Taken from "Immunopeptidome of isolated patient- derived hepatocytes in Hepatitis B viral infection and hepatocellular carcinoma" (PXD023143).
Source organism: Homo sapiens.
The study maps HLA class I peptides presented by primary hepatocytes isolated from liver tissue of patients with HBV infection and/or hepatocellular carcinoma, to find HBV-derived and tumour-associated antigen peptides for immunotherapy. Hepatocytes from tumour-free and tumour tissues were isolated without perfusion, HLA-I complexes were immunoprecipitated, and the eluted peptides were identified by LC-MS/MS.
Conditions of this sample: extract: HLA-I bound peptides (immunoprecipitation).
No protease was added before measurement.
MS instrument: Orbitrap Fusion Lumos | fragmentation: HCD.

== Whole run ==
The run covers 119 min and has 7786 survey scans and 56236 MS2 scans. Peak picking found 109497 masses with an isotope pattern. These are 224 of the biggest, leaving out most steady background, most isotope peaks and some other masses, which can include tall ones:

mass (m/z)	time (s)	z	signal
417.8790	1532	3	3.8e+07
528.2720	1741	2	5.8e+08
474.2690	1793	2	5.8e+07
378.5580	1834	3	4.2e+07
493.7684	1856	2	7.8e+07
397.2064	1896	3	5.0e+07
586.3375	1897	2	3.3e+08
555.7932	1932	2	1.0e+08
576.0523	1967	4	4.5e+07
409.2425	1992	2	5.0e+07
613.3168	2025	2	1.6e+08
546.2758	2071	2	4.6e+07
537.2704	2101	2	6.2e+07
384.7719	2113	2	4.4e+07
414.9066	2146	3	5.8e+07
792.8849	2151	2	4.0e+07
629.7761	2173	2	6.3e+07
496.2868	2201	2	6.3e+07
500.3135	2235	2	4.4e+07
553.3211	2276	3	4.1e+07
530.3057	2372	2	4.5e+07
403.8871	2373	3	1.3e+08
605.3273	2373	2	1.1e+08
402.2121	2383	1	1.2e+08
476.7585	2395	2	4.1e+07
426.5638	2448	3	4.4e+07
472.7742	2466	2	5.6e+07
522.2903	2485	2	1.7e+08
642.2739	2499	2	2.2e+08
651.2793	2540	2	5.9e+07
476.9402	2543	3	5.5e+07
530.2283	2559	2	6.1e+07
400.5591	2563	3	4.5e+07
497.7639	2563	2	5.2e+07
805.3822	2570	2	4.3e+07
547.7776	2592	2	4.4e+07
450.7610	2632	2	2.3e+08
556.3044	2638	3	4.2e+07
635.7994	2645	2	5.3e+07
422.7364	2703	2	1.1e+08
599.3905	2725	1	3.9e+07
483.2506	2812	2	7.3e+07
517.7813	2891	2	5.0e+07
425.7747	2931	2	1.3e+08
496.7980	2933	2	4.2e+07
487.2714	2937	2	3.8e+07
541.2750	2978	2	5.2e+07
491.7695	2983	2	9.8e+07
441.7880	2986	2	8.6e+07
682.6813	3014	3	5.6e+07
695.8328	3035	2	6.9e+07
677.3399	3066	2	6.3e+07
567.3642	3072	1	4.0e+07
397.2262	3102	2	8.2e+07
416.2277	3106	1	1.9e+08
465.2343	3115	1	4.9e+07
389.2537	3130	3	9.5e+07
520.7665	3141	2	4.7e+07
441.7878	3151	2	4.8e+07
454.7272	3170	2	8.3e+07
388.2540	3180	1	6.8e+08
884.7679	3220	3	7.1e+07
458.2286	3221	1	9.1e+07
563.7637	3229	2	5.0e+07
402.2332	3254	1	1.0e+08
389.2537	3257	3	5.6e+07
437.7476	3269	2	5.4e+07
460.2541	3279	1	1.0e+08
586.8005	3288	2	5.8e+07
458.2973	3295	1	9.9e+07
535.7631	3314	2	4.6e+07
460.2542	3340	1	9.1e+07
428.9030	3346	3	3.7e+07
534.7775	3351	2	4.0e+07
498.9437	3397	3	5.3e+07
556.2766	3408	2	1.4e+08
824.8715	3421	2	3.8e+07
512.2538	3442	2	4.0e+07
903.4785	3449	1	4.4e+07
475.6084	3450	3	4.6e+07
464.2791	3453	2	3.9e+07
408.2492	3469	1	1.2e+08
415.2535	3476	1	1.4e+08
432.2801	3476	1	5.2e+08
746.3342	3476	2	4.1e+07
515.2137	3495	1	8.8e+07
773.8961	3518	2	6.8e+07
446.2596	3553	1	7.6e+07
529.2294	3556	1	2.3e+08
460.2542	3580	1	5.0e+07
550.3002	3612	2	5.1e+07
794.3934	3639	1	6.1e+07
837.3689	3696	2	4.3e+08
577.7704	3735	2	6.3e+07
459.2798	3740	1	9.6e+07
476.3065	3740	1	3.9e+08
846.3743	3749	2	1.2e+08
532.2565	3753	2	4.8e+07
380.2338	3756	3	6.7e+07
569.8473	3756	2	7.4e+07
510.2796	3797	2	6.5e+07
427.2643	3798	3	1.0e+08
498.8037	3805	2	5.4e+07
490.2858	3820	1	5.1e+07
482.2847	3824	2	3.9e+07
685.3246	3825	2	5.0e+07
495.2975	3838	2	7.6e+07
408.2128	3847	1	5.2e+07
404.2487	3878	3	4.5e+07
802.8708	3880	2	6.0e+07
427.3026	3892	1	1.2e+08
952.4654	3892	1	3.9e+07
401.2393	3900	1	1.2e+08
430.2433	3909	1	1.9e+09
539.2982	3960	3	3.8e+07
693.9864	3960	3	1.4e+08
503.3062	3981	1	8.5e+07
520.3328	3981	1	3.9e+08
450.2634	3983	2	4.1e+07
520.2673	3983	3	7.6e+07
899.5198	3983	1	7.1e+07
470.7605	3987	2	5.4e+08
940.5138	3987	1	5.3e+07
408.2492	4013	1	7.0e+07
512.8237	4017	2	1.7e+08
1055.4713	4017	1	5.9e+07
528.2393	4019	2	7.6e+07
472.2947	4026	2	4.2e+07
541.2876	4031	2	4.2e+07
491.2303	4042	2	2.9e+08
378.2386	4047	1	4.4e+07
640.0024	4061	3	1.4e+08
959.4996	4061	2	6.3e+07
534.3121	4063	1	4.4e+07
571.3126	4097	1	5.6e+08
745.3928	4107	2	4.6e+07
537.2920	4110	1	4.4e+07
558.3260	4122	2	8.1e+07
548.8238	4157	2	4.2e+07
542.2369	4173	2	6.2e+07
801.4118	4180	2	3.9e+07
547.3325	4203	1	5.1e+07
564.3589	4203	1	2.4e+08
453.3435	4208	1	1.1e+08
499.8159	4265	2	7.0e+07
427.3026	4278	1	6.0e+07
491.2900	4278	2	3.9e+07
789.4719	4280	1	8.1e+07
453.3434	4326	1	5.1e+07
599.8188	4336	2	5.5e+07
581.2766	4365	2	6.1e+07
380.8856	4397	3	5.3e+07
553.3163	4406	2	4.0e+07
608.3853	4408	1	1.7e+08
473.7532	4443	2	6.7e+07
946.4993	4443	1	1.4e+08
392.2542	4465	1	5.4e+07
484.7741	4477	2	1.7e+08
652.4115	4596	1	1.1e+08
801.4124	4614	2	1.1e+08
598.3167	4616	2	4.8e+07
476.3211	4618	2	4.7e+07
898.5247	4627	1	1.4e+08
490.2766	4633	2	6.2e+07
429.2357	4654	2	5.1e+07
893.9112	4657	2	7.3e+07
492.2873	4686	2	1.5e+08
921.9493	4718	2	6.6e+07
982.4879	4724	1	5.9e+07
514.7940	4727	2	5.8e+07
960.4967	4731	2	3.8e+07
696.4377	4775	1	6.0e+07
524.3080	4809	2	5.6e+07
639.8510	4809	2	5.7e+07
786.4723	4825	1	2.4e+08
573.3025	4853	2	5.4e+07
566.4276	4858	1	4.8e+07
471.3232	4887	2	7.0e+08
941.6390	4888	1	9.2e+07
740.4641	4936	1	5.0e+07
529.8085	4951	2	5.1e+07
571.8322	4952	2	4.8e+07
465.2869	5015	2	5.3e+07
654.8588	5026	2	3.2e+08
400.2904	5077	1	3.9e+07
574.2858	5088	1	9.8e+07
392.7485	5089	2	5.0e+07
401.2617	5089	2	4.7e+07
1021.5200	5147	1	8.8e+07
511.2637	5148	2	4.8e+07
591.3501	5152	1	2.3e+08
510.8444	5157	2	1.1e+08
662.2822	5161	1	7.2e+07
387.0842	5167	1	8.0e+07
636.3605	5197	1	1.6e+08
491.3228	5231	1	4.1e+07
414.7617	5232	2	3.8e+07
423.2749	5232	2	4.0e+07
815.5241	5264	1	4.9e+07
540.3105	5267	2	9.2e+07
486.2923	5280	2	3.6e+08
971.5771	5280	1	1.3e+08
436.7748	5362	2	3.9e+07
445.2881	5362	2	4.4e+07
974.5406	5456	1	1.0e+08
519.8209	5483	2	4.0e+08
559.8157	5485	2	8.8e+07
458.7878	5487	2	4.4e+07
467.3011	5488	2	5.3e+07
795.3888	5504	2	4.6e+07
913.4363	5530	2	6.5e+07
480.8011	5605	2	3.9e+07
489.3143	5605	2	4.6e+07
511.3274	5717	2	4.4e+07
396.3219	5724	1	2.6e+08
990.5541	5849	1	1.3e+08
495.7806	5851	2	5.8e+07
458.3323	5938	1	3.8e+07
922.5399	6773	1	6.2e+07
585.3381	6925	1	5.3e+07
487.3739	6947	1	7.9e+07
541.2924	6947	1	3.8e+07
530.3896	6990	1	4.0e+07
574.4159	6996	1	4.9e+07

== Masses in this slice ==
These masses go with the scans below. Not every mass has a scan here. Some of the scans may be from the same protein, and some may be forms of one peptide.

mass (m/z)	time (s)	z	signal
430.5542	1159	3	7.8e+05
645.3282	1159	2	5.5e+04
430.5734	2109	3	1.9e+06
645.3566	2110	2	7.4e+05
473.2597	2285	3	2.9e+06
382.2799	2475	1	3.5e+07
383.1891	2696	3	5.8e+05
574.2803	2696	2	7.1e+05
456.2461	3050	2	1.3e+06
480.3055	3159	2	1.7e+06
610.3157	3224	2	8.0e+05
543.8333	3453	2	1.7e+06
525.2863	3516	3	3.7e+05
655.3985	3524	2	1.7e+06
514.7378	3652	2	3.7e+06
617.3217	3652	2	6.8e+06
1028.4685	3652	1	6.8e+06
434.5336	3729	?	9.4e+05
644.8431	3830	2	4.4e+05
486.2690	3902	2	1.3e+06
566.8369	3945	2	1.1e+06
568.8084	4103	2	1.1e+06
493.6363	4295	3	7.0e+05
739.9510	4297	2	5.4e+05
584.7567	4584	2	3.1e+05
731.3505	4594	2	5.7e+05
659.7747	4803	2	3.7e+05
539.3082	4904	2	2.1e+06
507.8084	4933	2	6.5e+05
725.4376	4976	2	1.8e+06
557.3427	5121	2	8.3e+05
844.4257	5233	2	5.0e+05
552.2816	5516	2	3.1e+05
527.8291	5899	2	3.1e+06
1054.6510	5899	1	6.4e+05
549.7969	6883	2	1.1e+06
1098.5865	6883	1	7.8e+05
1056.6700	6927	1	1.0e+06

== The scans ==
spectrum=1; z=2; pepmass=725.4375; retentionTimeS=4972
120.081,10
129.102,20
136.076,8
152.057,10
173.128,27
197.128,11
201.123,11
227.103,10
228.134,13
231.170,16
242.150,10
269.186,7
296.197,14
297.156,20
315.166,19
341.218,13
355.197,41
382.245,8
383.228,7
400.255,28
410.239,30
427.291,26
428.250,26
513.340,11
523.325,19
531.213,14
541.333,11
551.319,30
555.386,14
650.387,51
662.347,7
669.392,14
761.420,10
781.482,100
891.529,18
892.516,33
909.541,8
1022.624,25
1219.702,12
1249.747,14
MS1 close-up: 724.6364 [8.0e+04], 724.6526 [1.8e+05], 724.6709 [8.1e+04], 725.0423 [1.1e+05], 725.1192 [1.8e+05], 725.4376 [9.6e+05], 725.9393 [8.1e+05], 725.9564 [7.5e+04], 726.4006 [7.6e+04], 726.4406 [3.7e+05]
Plausible peptides: {"SLGGLLQPEKPVVL": "confident"}
Protein: Cytochrome P450 3A4 (CYP3A4, P08684)
Peak identities: y2+ (231.170), y4+ (427.291), y5+ (555.386), y7+ (781.482), y8+ (909.541), y9+ (1022.624), y12+ (1249.747), b2+ (201.123), b4+ (315.166), b5+ (428.250), b6+ (541.333), b7+ (669.392), b12+ (1219.702), y8-H2O+ (891.529), y8-NH3+ (892.516), b4-H2O+ (297.156), b5-H2O+ (410.239), b6-H2O+ (523.325), a2+ (173.128), a5+ (400.255), a6+ (513.340), PV internal (197.128), PE internal (227.103), LGG internal (228.134), LQ internal (242.150), PVV internal (296.197), LGGL internal (341.218), PEK internal (355.197), PEKPV internal (551.319), PEKPVV internal (650.387)

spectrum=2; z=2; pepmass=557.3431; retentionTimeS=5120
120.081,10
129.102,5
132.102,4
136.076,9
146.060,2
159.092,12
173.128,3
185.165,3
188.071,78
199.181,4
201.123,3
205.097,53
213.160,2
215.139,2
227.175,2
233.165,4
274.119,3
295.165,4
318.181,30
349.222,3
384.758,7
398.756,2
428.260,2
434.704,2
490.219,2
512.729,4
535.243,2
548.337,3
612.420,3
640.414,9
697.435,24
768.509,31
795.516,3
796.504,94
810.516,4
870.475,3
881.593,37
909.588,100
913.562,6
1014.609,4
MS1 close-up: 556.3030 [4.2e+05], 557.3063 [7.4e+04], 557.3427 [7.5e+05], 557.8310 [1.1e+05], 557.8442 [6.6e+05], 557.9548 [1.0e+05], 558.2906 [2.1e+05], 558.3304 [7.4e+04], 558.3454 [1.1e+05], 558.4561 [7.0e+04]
Plausible peptides: {"VTARLVGVLW": "confident"}
Protein: TM2 domain-containing protein 1 (TM2D1, Q9BX74)
Peak identities: y1+ (205.097), y2+ (318.181), y8+ (913.562), y9+ (1014.609), b2+ (201.123), b4+ (428.260), b6+ (640.414), b7+ (697.435), b7++ (349.222), b8+ (796.504), b8++ (398.756), b9+ (909.588), a2+ (173.128), a6+ (612.420), a8+ (768.509), a9+ (881.593), precursor-H2O++ (548.337), LV-CO internal (185.165), LV internal (213.160), imm W (159.092)

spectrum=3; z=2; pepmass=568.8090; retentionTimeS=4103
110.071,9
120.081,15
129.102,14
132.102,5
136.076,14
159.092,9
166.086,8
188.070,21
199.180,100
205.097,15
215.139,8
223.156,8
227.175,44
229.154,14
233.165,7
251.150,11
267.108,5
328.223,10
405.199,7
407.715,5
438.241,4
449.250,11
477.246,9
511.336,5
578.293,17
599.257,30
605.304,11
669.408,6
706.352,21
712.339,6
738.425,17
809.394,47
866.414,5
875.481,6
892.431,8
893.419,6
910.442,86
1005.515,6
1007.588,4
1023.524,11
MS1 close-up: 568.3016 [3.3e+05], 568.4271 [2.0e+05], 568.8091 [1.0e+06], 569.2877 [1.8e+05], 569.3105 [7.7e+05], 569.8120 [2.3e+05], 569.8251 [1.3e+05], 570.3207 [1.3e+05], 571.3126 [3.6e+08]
Plausible peptides: {"IITPIHEQW": "confident"}
Protein: Proteasome inhibitor PI31 subunit (PSMF1, Q92530)
Peak identities: y1+ (205.097), y4+ (599.257), y5+ (712.339), y6+ (809.394), y6++ (405.199), y7+ (910.442), y8+ (1023.524), b2+ (227.175), b3+ (328.223), y7-H2O+ (892.431), y7-NH3+ (893.419), y8-H2O+ (1005.515), a2+ (199.180), IT internal (215.139), IH-CO internal (223.156), IH internal (251.150), HE internal (267.108), TPIH internal (449.250), PIHE internal (477.246), PIHEQ internal (605.304), imm H (110.071), imm W (159.092)

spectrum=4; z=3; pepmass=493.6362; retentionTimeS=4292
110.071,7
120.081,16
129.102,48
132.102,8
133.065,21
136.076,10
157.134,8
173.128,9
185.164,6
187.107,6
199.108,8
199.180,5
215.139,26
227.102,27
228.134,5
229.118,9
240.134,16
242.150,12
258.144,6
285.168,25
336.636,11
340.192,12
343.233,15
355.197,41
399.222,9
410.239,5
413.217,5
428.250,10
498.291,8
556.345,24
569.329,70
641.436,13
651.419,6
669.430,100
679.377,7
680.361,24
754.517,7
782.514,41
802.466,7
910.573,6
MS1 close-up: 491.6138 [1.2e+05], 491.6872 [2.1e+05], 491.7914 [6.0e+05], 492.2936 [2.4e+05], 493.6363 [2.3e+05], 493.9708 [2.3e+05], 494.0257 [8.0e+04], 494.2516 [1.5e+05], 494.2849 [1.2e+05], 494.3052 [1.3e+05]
Plausible peptides: {"KLSLGGLLQPEKPV": "fairly confident"}
Protein: Cytochrome P450 3A4 (CYP3A4, P08684)
Peak identities: y2+ (215.139), y3+ (343.233), y5+ (569.329), y5++ (285.168), b6+ (556.345), b7+ (669.430), b8+ (782.514), b9+ (910.573), y6-H2O+ (679.377), y6-NH3+ (680.361), y6-H2O++ (340.192), b7-H2O+ (651.419), a7+ (641.436), a8+ (754.517), PE-CO internal (199.108), PE internal (227.102), LGG internal (228.134), EK-H2O internal (240.134), LQ internal (242.150), EK internal (258.144), PEK internal (355.197)

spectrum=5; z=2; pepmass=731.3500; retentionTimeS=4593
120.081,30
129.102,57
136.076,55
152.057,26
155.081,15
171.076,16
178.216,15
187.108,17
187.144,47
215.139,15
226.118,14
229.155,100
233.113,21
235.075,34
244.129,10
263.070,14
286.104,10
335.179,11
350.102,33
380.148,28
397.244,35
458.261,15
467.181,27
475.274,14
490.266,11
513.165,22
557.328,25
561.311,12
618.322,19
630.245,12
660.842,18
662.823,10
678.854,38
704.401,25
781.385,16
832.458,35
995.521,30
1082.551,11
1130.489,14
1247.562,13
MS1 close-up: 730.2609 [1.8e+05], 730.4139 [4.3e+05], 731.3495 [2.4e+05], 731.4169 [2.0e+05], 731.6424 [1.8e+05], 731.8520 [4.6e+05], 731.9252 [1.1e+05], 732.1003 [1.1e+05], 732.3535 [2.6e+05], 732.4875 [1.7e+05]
Plausible peptides: {"TLKDVFGAYSM[Oxidation]DV": "confident"}
Protein: Cytochrome P450 3A4 (CYP3A4, P08684)
Peak identities: y2+ (233.113), y3+ (380.148), y4+ (467.181), y5+ (630.245), y11+ (1247.562), b2+ (215.139), b4+ (458.261), b5+ (557.328), b6+ (704.401), b8+ (832.458), b9+ (995.521), b10+ (1082.551), a2+ (187.144), SM[Oxidation] internal (235.075), KD internal (244.129), M[Oxidation]D internal (263.070), SM[Oxidation]D internal (350.102), KDVF internal (490.266), YSM[Oxidation]D internal (513.165), imm F (120.081), imm Y (136.076)

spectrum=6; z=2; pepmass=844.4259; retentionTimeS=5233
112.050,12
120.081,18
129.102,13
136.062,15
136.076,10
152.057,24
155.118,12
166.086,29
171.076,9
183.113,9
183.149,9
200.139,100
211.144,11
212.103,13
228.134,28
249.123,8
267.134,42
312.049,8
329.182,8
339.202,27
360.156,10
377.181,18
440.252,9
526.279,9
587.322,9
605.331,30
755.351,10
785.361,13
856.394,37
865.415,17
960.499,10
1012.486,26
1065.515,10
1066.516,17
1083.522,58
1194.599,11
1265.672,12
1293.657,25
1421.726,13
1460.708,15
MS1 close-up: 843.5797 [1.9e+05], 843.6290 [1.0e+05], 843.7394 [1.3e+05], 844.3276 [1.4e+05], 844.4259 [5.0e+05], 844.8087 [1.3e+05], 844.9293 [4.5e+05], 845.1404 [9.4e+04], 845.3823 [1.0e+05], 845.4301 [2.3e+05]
Plausible peptides: {"HGDIISGYIHVTQTF": "leaning", "KLM[Oxidation]EFNLGTDKQTF": "doubtful"}
More than one peptide fits the precursor and some of the fragments.
Protein: Protein NKG7 (NKG7, Q16617), if the peptide is right
Peak identities, assuming the first: y1+ (166.086), y2+ (267.134), y9+ (1065.515), y11+ (1265.672), b12+ (1293.657), b13+ (1421.726), y2-H2O+ (249.123), y3-H2O+ (377.181), VTQ internal (329.182), imm F (120.081), imm Y (136.076)

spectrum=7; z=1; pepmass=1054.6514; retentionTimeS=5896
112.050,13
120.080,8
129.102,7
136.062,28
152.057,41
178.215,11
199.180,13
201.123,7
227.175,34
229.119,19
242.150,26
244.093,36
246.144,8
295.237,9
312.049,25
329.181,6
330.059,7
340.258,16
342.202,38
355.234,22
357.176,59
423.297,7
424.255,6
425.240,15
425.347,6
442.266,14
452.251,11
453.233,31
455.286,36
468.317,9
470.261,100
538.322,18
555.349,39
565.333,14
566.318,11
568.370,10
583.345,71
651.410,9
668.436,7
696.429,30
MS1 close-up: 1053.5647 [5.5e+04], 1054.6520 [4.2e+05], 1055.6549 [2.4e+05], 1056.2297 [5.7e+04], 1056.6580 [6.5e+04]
Plausible peptides: {"LLQDIILQV": "fairly confident"}
Protein: F-box/LRR-repeat protein 3 (FBXL3, Q9UKT7)
Peak identities: y2+ (246.144), b2+ (227.175), b3+ (355.234), b4+ (470.261), b5+ (583.345), b6+ (696.429), y4-NH3+ (455.286), y5-NH3+ (568.370), b4-H2O+ (452.251), b4-NH3+ (453.233), b5-H2O+ (565.333), b5-NH3+ (566.318), a2+ (199.180), a4+ (442.266), a5+ (555.349), a6+ (668.436), DI-CO internal (201.123), DI internal (229.119), LQ internal (242.150), QD internal (244.093), IIL internal (340.258), DII internal (342.202), LQD internal (357.176), IILQ internal (468.317)

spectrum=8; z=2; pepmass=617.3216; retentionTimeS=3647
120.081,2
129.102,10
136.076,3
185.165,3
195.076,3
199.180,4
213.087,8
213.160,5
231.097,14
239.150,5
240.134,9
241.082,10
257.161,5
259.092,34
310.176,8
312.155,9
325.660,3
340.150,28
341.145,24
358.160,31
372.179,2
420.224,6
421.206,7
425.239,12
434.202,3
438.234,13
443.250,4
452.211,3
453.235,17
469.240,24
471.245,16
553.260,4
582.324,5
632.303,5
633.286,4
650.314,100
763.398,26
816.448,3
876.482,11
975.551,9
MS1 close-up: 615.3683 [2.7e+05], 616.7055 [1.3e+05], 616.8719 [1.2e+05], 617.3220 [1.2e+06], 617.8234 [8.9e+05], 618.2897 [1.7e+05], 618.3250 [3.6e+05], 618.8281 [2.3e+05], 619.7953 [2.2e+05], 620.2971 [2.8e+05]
Plausible peptides: {"EEVLIPDQKY": "confident"}
Protein: F-box/LRR-repeat protein 3 (FBXL3, Q9UKT7)
Peak identities: y2+ (310.176), y3+ (438.234), y4+ (553.260), y5+ (650.314), y5++ (325.660), y6+ (763.398), y7+ (876.482), y8+ (975.551), b2+ (259.092), b3+ (358.160), b4+ (471.245), y3-H2O+ (420.224), y3-NH3+ (421.206), y5-H2O+ (632.303), y5-NH3+ (633.286), b2-H2O+ (241.082), b3-H2O+ (340.150), b4-H2O+ (453.235), a2+ (231.097), a4+ (443.250), VL-CO internal (185.165), PD internal (213.087), VL internal (213.160), QK internal (257.161), PDQ internal (341.145), PDQK internal (469.240), imm Y (136.076)

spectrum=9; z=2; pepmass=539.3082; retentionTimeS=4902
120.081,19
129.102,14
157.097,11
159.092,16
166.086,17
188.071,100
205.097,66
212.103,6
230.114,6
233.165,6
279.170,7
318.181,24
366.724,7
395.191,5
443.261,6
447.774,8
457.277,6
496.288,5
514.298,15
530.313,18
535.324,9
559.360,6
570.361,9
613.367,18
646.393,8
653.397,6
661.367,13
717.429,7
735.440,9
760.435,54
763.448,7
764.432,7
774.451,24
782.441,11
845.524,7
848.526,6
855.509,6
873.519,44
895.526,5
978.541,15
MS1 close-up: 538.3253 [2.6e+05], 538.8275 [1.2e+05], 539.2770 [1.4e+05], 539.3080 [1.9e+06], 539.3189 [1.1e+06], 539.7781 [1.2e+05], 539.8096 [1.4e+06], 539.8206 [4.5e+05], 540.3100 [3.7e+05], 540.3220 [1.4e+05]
Plausible peptides: {"VGASKAVFLW": "confident"}
Protein: WD repeat and SOCS box-containing protein 1 (WSB1, Q9Y6I7)
Peak identities: y1+ (205.097), y2+ (318.181), y6+ (763.448), y9+ (978.541), b2+ (157.097), b5+ (443.261), b6+ (514.298), b7+ (613.367), b8+ (760.435), b9+ (873.519), b6-H2O+ (496.288), b9-H2O+ (855.509), a2+ (129.102), a9+ (845.524), imm F (120.081), imm W (159.092)

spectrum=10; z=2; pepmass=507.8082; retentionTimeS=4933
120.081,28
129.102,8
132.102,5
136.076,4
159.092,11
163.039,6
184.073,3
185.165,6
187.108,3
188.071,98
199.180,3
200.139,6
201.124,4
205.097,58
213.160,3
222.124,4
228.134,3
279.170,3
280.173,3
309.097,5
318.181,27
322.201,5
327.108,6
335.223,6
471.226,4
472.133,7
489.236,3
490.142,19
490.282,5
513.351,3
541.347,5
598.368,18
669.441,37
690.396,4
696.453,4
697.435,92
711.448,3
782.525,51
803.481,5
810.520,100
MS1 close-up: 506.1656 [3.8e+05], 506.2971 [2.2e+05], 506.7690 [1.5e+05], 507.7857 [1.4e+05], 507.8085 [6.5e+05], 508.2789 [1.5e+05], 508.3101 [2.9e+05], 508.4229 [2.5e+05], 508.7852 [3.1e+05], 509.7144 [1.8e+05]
Relative to scan 2, this peptide measures about 99.07 Da lighter. Recurring here: that scan's y1+ and y2+. Moved by the same mass: scan 2's b6+ to 541.347 (b5+ here), b7+ to 598.368 (b6+ here), b8+ to 697.435 (b7+ here), b9+ to 810.520 (b8+ here).
Plausible peptides: {"TARLVGVLW": "confident"}
Protein: TM2 domain-containing protein 1 (TM2D1, Q9BX74)
Peak identities: y1+ (205.097), y2+ (318.181), b5+ (541.347), b6+ (598.368), b7+ (697.435), b8+ (810.520), a5+ (513.351), a7+ (669.441), a8+ (782.525), LV-CO internal (185.165), LV internal (213.160), imm W (159.092)

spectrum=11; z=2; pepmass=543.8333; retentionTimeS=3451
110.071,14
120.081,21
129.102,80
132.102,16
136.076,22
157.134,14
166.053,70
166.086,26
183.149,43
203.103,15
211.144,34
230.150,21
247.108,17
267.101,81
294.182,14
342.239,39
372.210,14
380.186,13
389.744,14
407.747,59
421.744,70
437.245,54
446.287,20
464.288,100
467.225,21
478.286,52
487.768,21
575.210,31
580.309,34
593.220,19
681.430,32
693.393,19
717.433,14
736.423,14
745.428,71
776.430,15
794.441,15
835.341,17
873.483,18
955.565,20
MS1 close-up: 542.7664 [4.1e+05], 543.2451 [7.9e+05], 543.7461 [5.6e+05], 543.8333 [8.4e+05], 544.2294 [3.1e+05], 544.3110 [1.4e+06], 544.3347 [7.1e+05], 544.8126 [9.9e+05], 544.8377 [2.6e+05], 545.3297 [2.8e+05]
Plausible peptides: {"KLKEM[Oxidation]VPII": "fairly confident"}
Protein: Cytochrome P450 3A4 (CYP3A4, P08684) (or a close relative)
Peak identities: y1+ (132.102), y3+ (342.239), b6+ (745.428), b7++ (421.744), b8+ (955.565), b8++ (478.286), b6-CH4SO+ (681.430), a6+ (717.433)
Further peaks fit a co-eluting peptide: LTHDIITKF (2+, m/z 544.31): y1+ (166.086), y2+ (294.182), b4+ (467.225), b5+ (580.309), b6+ (693.393), y6+ (736.423), b7+ (794.441), y7+ (873.483)

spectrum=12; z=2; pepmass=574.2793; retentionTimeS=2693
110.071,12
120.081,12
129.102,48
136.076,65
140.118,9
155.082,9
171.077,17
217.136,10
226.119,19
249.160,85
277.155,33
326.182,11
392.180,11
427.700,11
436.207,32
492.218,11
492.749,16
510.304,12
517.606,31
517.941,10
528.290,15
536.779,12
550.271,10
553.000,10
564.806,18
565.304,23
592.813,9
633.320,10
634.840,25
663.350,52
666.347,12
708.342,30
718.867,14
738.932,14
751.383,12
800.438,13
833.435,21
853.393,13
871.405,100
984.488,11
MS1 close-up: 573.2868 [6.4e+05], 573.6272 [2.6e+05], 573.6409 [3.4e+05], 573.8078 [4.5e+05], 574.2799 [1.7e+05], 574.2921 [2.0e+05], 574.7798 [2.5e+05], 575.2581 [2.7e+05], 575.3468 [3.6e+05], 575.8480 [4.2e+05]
Plausible peptides: {"YLYGTHSHGL": "confident"}
Protein: Cytochrome P450 3A4 (CYP3A4, P08684)
Peak identities: y3+ (326.182), y5+ (550.271), y7+ (708.342), y8+ (871.405), y8++ (436.207), y9+ (984.488), y9++ (492.749), b2+ (277.155), y8-H2O+ (853.393), a2+ (249.160), imm H (110.071), imm Y (136.076)

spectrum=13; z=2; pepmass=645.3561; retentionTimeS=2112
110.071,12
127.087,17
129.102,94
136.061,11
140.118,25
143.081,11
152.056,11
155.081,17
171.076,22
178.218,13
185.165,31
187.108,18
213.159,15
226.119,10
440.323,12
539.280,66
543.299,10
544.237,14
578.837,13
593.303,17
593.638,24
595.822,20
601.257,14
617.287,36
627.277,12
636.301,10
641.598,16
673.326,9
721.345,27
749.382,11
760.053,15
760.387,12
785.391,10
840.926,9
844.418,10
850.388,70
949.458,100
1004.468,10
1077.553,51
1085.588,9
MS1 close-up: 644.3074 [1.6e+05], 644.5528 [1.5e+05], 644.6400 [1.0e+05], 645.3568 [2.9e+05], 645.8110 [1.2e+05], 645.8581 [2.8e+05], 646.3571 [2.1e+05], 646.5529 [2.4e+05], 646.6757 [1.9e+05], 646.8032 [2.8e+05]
Plausible peptides: {"VLKVESRDGTVS": "confident"}
Protein: Cytochrome P450 3A4 (CYP3A4, P08684)
Peak identities: y7+ (721.345), y8+ (850.388), y9+ (949.458), y10+ (1077.553), y10++ (539.280), y11++ (595.822), b2+ (213.159), b4+ (440.323), b10+ (1085.588), b10++ (543.299), y2-H2O+ (187.108), y6-NH3+ (617.287), a2+ (185.165)

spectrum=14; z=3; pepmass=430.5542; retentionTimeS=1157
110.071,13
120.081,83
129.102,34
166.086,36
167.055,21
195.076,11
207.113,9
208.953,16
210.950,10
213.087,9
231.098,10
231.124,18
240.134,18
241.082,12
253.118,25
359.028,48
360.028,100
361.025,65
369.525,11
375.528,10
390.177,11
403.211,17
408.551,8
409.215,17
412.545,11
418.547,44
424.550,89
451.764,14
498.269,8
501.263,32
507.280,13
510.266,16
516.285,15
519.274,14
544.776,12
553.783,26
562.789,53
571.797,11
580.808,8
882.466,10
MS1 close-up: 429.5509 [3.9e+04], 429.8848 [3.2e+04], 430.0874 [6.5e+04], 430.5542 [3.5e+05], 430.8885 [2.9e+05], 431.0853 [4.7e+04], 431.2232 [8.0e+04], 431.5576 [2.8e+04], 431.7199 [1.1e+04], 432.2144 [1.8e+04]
Plausible peptides: {"EEEKQKKHSF": "confident"}
Protein: Cell cycle progression protein 1 (CCPG1, Q9ULG6)
Peak identities: y1+ (166.086), y2+ (253.118), y3+ (390.177), y7++ (451.764), y8++ (516.285), y9++ (580.808), b8++ (519.274), b9++ (562.789), y8-H2O++ (507.280), y9-H2O++ (571.797), b2-H2O+ (241.082), b7-H2O+ (882.466), b8-H2O++ (510.266), b9-H2O++ (553.783), a2+ (231.098), precursor-H2O+++ (424.550), imm H (110.071), imm F (120.081)

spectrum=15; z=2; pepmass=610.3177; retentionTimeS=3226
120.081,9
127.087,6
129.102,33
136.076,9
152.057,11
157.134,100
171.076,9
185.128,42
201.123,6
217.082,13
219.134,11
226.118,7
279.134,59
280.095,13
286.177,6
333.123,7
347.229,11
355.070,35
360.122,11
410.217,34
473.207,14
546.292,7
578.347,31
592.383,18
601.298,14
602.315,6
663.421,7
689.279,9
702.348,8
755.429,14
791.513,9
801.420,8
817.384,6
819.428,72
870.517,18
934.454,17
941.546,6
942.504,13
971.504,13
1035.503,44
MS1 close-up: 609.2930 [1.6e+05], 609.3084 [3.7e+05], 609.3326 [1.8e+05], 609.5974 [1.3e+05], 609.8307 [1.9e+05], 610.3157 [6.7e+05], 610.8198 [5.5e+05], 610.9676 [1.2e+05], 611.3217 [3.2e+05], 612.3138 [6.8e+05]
Plausible peptides: {"AITDPDM[Oxidation]IKTV": "confident"}
Protein: Cytochrome P450 3A4 (CYP3A4, P08684) (or a close relative)
Peak identities: y2+ (219.134), y3+ (347.229), y7+ (819.428), y7++ (410.217), y8+ (934.454), y9+ (1035.503), b2+ (185.128), b3+ (286.177), y2-H2O+ (201.123), y7-CH4SO+ (755.429), y7-H2O+ (801.420), y9-CH4SO+ (971.504), a2+ (157.134), TD internal (217.082), PDM[Oxidation] internal (360.122), PDM[Oxidation]I internal (473.207), PDM[Oxidation]IK internal (601.298), PDM[Oxidation]IKT internal (702.348)

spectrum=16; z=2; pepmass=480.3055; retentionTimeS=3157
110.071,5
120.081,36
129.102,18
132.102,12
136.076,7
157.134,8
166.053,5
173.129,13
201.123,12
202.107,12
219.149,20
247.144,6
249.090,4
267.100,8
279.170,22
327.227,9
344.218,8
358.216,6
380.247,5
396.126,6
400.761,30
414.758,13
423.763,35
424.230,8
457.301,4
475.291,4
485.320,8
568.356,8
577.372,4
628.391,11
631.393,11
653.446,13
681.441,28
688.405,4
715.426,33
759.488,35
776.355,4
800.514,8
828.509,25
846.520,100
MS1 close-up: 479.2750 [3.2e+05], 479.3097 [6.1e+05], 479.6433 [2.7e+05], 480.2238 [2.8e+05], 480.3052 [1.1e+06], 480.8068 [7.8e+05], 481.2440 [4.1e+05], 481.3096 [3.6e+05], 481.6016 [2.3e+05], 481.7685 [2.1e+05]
Plausible peptides: {"ISKRPVFL": "confident"}
Protein: Paxillin (PXN, P49023)
Peak identities: y1+ (132.102), y2+ (279.170), y4+ (475.291), y5+ (631.393), y6+ (759.488), y6++ (380.247), y7+ (846.520), y7++ (423.763), b2+ (201.123), b4+ (485.320), b6+ (681.441), b7+ (828.509), b7++ (414.758), a2+ (173.129), a6+ (653.446), a7+ (800.514), VF-CO internal (219.149), VF internal (247.144), imm F (120.081)

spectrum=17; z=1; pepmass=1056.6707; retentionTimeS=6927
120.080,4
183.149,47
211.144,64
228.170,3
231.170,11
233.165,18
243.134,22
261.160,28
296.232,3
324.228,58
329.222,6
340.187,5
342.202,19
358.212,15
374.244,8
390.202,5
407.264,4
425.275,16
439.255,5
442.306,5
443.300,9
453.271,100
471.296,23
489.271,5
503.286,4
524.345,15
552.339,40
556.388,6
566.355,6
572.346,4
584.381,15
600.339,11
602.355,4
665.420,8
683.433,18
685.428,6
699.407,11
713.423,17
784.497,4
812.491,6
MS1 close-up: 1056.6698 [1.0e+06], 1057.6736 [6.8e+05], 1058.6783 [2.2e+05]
Plausible peptides: {"FLIPILEVL": "confident"}
Protein: Cytochrome P450 3A4 (CYP3A4, P08684)
Peak identities: y2+ (231.170), y6+ (683.433), b2+ (261.160), b3+ (374.244), b4+ (471.296), b5+ (584.381), y3-H2O+ (342.202), y6-H2O+ (665.420), a2+ (233.165), a4+ (443.300), a5+ (556.388), LIP internal (324.228), PILE internal (453.271), PILEV internal (552.339), imm F (120.080)

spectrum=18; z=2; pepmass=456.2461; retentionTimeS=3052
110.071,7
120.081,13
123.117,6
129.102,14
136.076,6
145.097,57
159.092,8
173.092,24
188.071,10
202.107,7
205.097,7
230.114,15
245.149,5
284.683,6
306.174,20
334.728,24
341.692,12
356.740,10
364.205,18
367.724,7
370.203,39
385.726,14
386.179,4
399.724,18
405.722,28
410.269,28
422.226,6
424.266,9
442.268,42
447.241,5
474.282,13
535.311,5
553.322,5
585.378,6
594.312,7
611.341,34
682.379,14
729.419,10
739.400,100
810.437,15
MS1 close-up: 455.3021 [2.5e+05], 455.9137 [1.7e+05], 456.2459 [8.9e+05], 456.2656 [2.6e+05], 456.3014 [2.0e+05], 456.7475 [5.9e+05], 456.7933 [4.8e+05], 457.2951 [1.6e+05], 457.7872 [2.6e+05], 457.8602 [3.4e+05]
Plausible peptides: {"TAGAHRLW": "confident"}
Protein: Stearoyl-CoA desaturase (SCD, O00767) (or a close relative)
Peak identities: y1+ (205.097), y3+ (474.282), y4+ (611.341), y4++ (306.174), y5+ (682.379), y5++ (341.692), y6+ (739.400), y6++ (370.203), y7+ (810.437), y7++ (405.722), b2+ (173.092), b3+ (230.114), b6+ (594.312), a2+ (145.097), precursor-H2O++ (447.241), GAHR internal (422.226), imm H (110.071), imm W (159.092)

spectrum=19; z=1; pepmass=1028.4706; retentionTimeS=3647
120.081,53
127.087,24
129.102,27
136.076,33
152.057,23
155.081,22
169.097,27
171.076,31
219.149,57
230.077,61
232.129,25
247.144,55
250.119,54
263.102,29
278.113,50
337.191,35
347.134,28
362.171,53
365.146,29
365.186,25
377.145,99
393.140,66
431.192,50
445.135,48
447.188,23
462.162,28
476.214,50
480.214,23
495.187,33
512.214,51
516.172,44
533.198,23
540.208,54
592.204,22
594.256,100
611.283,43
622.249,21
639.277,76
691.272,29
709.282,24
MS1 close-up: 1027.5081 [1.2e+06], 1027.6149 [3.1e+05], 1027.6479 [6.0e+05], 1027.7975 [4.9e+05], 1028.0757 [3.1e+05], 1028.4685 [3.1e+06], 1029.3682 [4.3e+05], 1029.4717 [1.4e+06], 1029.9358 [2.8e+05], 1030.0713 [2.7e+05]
Plausible peptides: {"VFDNYSANV": "confident"}
Protein: Ras-related C3 botulinum toxin substrate 1 (RAC1, P63000) (or a close relative)
Peak identities: y2+ (232.129), b2+ (247.144), b3+ (362.171), b4+ (476.214), b5+ (639.277), b5-NH3+ (622.249), b6-NH3+ (709.282), a2+ (219.149), a5+ (611.283), NYS-H2O internal (347.134), NYS internal (365.146), FDN internal (377.145), DNY internal (393.140), FDNY internal (540.208), imm F (120.081), imm Y (136.076)

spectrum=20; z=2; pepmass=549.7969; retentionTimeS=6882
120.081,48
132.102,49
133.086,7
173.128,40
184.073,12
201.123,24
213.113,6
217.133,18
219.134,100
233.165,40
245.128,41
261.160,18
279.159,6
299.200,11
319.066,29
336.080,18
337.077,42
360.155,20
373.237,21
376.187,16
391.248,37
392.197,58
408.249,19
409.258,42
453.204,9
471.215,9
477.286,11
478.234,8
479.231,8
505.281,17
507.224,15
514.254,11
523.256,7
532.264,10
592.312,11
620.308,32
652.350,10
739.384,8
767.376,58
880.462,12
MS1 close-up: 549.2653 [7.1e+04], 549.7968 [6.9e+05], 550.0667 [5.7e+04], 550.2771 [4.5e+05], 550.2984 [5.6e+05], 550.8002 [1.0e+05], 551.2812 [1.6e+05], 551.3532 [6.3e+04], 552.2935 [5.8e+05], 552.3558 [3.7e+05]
Plausible peptides: {"FLDPFFLSI": "confident"}
Protein: Cytochrome P450 3A4 (CYP3A4, P08684)
Peak identities: y1+ (132.102), y2+ (219.134), b2+ (261.160), b3+ (376.187), b5+ (620.308), b6+ (767.376), b7+ (880.462), y2-H2O+ (201.123), a2+ (233.165), a5+ (592.312), a6+ (739.384), PF-CO internal (217.133), PF internal (245.128), DPF internal (360.155), PFF internal (392.197), PFFL internal (505.281), DPFF internal (507.224), imm F (120.081)

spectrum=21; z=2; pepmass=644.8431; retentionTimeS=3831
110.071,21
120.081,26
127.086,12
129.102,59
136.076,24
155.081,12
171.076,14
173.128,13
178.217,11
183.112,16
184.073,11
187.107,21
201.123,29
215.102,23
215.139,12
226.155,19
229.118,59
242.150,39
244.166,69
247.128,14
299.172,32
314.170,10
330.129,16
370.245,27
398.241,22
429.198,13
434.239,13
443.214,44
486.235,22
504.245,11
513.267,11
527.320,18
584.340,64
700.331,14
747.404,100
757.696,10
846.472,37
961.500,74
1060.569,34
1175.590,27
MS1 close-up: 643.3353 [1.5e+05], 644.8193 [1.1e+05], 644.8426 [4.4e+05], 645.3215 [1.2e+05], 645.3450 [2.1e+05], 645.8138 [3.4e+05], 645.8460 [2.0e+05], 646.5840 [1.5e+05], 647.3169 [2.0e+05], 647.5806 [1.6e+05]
Plausible peptides: {"LDVDVYGPSVPK": "confident"}
Protein: Iron-sulfur cluster transfer protein NUBPL (NUBPL, Q8TB37)
Peak identities: y2+ (244.166), y5+ (527.320), y6+ (584.340), y7+ (747.404), y8+ (846.472), y9+ (961.500), y10+ (1060.569), y11+ (1175.590), b2+ (229.118), b4+ (443.214), y1-H2O+ (129.102), y2-H2O+ (226.155), a2+ (201.123), GP-CO internal (127.086), GP internal (155.081), SV internal (187.107), DV internal (215.102), VDV internal (314.170), DVD internal (330.129), DVDV internal (429.198), imm Y (136.076)

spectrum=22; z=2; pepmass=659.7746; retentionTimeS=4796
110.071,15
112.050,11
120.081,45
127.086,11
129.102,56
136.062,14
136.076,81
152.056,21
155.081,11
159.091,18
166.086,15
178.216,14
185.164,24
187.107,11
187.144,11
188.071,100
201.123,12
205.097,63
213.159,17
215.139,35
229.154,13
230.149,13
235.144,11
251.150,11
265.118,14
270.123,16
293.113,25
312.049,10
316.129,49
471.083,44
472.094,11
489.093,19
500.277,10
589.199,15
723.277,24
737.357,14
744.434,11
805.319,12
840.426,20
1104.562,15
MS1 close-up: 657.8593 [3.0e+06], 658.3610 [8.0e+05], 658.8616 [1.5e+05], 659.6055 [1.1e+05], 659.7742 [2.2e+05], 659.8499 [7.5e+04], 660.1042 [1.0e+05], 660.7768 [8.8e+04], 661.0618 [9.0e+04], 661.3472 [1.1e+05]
Plausible peptides: {"M[Oxidation]AFQNDVYEW": "tentative"}
Protein: Stearoyl-CoA desaturase (SCD, O00767), if the peptide is right
Peak identities: y1+ (205.097), b6+ (723.277), y2-H2O+ (316.129), b2-CH4SO+ (155.081), b7-NH3+ (805.319), imm F (120.081), imm Y (136.076), imm W (159.091)

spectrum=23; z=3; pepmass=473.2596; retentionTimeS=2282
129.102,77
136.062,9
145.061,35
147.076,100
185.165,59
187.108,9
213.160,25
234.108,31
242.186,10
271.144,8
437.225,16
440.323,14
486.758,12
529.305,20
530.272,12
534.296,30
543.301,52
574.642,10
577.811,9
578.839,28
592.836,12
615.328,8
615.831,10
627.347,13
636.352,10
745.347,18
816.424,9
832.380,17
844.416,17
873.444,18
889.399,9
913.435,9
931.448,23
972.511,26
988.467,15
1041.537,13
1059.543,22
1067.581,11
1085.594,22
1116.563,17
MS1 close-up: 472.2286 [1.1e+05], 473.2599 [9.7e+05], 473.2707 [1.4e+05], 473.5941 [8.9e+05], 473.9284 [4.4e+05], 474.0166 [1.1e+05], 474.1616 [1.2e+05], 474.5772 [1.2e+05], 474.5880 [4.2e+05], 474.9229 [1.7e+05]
Relative to scan 13, the neutral mass is about 128.06 Da heavier. Recurring here: scan 13's b2+, b4+, b10+ and b10++.
Plausible peptides: {"VLKVESRDGTVSGA": "fairly confident"}
Protein: Cytochrome P450 3A4 (CYP3A4, P08684)
Peak identities: y2+ (147.076), y3+ (234.108), b2+ (213.160), b4+ (440.323), b10+ (1085.594), b10++ (543.301), b11++ (592.836), b12++ (636.352), y8-NH3+ (745.347), y9-NH3+ (832.380), b10-H2O+ (1067.581), b10-H2O++ (534.296), b12-H2O++ (627.347), a2+ (185.165), SG internal (145.061), VS internal (187.108), LK internal (242.186)

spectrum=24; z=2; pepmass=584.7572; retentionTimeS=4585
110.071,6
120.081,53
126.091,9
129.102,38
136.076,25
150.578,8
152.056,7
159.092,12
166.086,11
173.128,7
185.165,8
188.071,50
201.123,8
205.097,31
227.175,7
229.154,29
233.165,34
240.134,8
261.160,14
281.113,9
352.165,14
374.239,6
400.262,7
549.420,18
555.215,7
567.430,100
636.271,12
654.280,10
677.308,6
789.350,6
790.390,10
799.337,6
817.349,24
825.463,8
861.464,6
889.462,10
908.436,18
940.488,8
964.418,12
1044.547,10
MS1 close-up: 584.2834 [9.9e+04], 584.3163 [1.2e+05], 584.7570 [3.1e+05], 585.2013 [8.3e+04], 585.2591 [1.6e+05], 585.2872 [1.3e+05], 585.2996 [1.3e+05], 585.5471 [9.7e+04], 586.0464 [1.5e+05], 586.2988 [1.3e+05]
Plausible peptides: {"GTHDGSVYFW": "fairly confident"}
Protein: WD repeat and SOCS box-containing protein 1 (WSB1, Q9Y6I7)
Peak identities: y1+ (205.097), y2+ (352.165), b6+ (555.215), b7+ (654.280), b8+ (817.349), b9+ (964.418), b7-H2O+ (636.271), b8-H2O+ (799.337), a8+ (789.350), imm H (110.071), imm F (120.081), imm Y (136.076), imm W (159.092)

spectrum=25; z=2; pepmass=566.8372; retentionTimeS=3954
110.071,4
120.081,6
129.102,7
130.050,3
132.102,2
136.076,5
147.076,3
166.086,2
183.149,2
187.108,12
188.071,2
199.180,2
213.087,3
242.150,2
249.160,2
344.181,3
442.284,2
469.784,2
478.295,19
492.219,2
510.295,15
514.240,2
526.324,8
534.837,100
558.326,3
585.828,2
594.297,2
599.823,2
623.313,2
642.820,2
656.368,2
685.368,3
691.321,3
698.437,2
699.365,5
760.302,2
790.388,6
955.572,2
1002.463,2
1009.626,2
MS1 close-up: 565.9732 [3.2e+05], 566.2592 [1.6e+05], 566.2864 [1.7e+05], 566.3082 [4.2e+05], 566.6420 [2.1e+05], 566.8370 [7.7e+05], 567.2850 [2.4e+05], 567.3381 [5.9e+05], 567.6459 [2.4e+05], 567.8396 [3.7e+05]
Plausible peptides: unassigned

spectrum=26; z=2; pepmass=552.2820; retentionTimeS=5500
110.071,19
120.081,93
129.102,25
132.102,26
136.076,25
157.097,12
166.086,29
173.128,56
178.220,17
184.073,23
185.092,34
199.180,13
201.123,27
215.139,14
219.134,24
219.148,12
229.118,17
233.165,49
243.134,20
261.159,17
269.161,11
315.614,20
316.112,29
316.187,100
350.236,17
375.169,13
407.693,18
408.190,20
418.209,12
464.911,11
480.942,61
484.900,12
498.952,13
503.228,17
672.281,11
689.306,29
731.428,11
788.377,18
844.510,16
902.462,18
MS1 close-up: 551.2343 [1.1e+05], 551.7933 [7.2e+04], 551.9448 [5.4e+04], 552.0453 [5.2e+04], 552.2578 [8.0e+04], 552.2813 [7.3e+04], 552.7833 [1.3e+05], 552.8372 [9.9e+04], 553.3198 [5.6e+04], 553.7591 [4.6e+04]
Plausible peptides: {"NLM[Oxidation]QWVPSL": "confident"}
Protein: NACHT, LRR and PYD domains-containing protein 1 (NLRP1, Q9C000)
Peak identities: y1+ (132.102), y2+ (219.134), y3+ (316.187), b3+ (375.169), b4+ (503.228), b5+ (689.306), b6+ (788.377), y2-H2O+ (201.123), b5-NH3+ (672.281)

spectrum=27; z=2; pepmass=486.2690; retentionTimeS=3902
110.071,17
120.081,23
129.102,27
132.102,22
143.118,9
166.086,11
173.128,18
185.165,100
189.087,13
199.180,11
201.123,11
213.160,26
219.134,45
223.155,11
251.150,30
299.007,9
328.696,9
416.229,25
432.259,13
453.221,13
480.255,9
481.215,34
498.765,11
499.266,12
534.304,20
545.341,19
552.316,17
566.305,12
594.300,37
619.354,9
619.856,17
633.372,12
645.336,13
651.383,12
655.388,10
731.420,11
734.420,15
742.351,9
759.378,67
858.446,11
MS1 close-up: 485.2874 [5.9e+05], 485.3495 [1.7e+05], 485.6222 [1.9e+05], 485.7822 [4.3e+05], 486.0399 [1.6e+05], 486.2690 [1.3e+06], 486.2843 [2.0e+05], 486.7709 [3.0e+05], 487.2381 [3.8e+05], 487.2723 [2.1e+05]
Plausible peptides: {"LVNSAAHLF": "confident"}
Protein: Stearoyl-CoA desaturase (SCD, O00767)
Peak identities: y1+ (166.086), y3+ (416.229), y6+ (645.336), y7+ (759.378), y8+ (858.446), b2+ (213.160), y7-NH3+ (742.351), a2+ (185.165), imm H (110.071), imm F (120.081)

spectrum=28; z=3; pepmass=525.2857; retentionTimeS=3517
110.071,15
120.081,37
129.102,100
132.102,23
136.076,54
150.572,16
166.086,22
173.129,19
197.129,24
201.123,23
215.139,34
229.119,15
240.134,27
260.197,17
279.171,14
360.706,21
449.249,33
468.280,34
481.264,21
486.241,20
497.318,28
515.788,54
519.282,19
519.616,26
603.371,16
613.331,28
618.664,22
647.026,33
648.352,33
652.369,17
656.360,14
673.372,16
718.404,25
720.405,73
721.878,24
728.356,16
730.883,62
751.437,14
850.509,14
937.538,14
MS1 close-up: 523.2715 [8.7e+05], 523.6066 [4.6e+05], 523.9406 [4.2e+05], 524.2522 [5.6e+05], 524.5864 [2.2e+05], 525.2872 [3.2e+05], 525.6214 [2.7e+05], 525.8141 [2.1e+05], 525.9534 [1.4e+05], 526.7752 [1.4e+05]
Plausible peptides: {"LDLRDDKDTIEKL": "confident"}
Protein: Ras-related C3 botulinum toxin substrate 1 (RAC1, P63000) (or a close relative)
Peak identities: y1+ (132.102), y2+ (260.197), y5+ (603.371), y6+ (718.404), y8++ (481.264), y11++ (673.372), y11+++ (449.249), y12++ (730.883), b2+ (229.119), b5+ (613.331), b6+ (728.356), b8++ (486.241), b12++ (721.878), a2+ (201.123), precursor-H2O+++ (519.282), precursor-NH3+++ (519.616)

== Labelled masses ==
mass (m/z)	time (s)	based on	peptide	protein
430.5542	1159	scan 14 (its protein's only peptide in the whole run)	EEEKQKKHSF	CCPG1 (rests on one peptide)
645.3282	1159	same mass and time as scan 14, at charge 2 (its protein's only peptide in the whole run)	EEEKQKKHSF	CCPG1 (rests on one peptide)
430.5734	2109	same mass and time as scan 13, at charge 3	VLKVESRDGTVS	CYP3A4
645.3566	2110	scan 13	VLKVESRDGTVS	CYP3A4
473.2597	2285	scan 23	VLKVESRDGTVSGA	CYP3A4
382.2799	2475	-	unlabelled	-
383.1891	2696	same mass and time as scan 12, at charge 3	YLYGTHSHGL	CYP3A4
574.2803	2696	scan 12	YLYGTHSHGL	CYP3A4
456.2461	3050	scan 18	TAGAHRLW	SCD (or a close relative)
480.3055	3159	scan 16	ISKRPVFL	PXN
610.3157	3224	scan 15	AITDPDM[Oxidation]IKTV	CYP3A4 (or a close relative)
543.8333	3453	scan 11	KLKEM[Oxidation]VPII	CYP3A4 (or a close relative)
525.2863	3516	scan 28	LDLRDDKDTIEKL	RAC1 (or a close relative)
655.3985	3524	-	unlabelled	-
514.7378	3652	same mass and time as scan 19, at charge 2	VFDNYSANV	RAC1 (or a close relative)
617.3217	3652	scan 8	EEVLIPDQKY	FBXL3
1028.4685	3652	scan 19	VFDNYSANV	RAC1 (or a close relative)
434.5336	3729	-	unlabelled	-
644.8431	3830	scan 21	LDVDVYGPSVPK	NUBPL
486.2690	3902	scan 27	LVNSAAHLF	SCD
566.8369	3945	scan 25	unlabelled	-
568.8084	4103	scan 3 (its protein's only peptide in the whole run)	IITPIHEQW	PSMF1 (rests on one peptide)
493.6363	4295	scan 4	KLSLGGLLQPEKPV	CYP3A4
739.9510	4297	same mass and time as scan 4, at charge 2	KLSLGGLLQPEKPV	CYP3A4
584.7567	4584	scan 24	GTHDGSVYFW	WSB1
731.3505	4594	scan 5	TLKDVFGAYSM[Oxidation]DV	CYP3A4
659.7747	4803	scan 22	M[Oxidation]AFQNDVYEW (uncertain)	SCD, if the peptide is right
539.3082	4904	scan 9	VGASKAVFLW	WSB1
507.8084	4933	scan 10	TARLVGVLW	TM2D1
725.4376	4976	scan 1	SLGGLLQPEKPVVL	CYP3A4
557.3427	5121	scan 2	VTARLVGVLW	TM2D1
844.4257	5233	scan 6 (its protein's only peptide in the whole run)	HGDIISGYIHVTQTF (uncertain)	NKG7, if the peptide is right (rests on one peptide)
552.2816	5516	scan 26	NLM[Oxidation]QWVPSL	NLRP1
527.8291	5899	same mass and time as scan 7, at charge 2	LLQDIILQV	FBXL3
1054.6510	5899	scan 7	LLQDIILQV	FBXL3
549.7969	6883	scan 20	FLDPFFLSI	CYP3A4
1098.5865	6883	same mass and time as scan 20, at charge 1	FLDPFFLSI	CYP3A4
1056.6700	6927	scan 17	FLIPILEVL	CYP3A4

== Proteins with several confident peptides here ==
- Scans 1, 4, 5, 11, 12, 13, 15, 17, 20 and 23: 10 peptides of Cytochrome P450 3A4 (CYP3A4, P08684). These scans cover residues 23-32, 83-93, 141-149, 171-183, 215-223, 228-236 and 476-503 of its 503 residues. 2 of the peptides could also come from a close relative.
- Scans 2 and 10: 2 peptides of TM2 domain-containing protein 1 (TM2D1, Q9BX74). These scans cover residues 15-24 of its 207 residues.
- Scans 7 and 8: 2 peptides of F-box/LRR-repeat protein 3 (FBXL3, Q9UKT7). These scans cover residues 39-47 and 394-403 of its 428 residues.
- Scans 9 and 24: 2 peptides of WD repeat and SOCS box-containing protein 1 (WSB1, Q9Y6I7). These scans cover residues 232-241 and 369-378 of its 421 residues.
- Scans 18 and 27: 2 peptides of Stearoyl-CoA desaturase (SCD, O00767). These scans cover residues 116-123 and 263-271 of its 359 residues. 1 of the peptides could also come from a close relative. Scan 22 may belong here too.
- Scans 19 and 28: 2 peptides of Ras-related C3 botulinum toxin substrate 1 (RAC1, P63000). These scans cover residues 36-44 and 117-129 of its 192 residues. Each could also come from a close relative.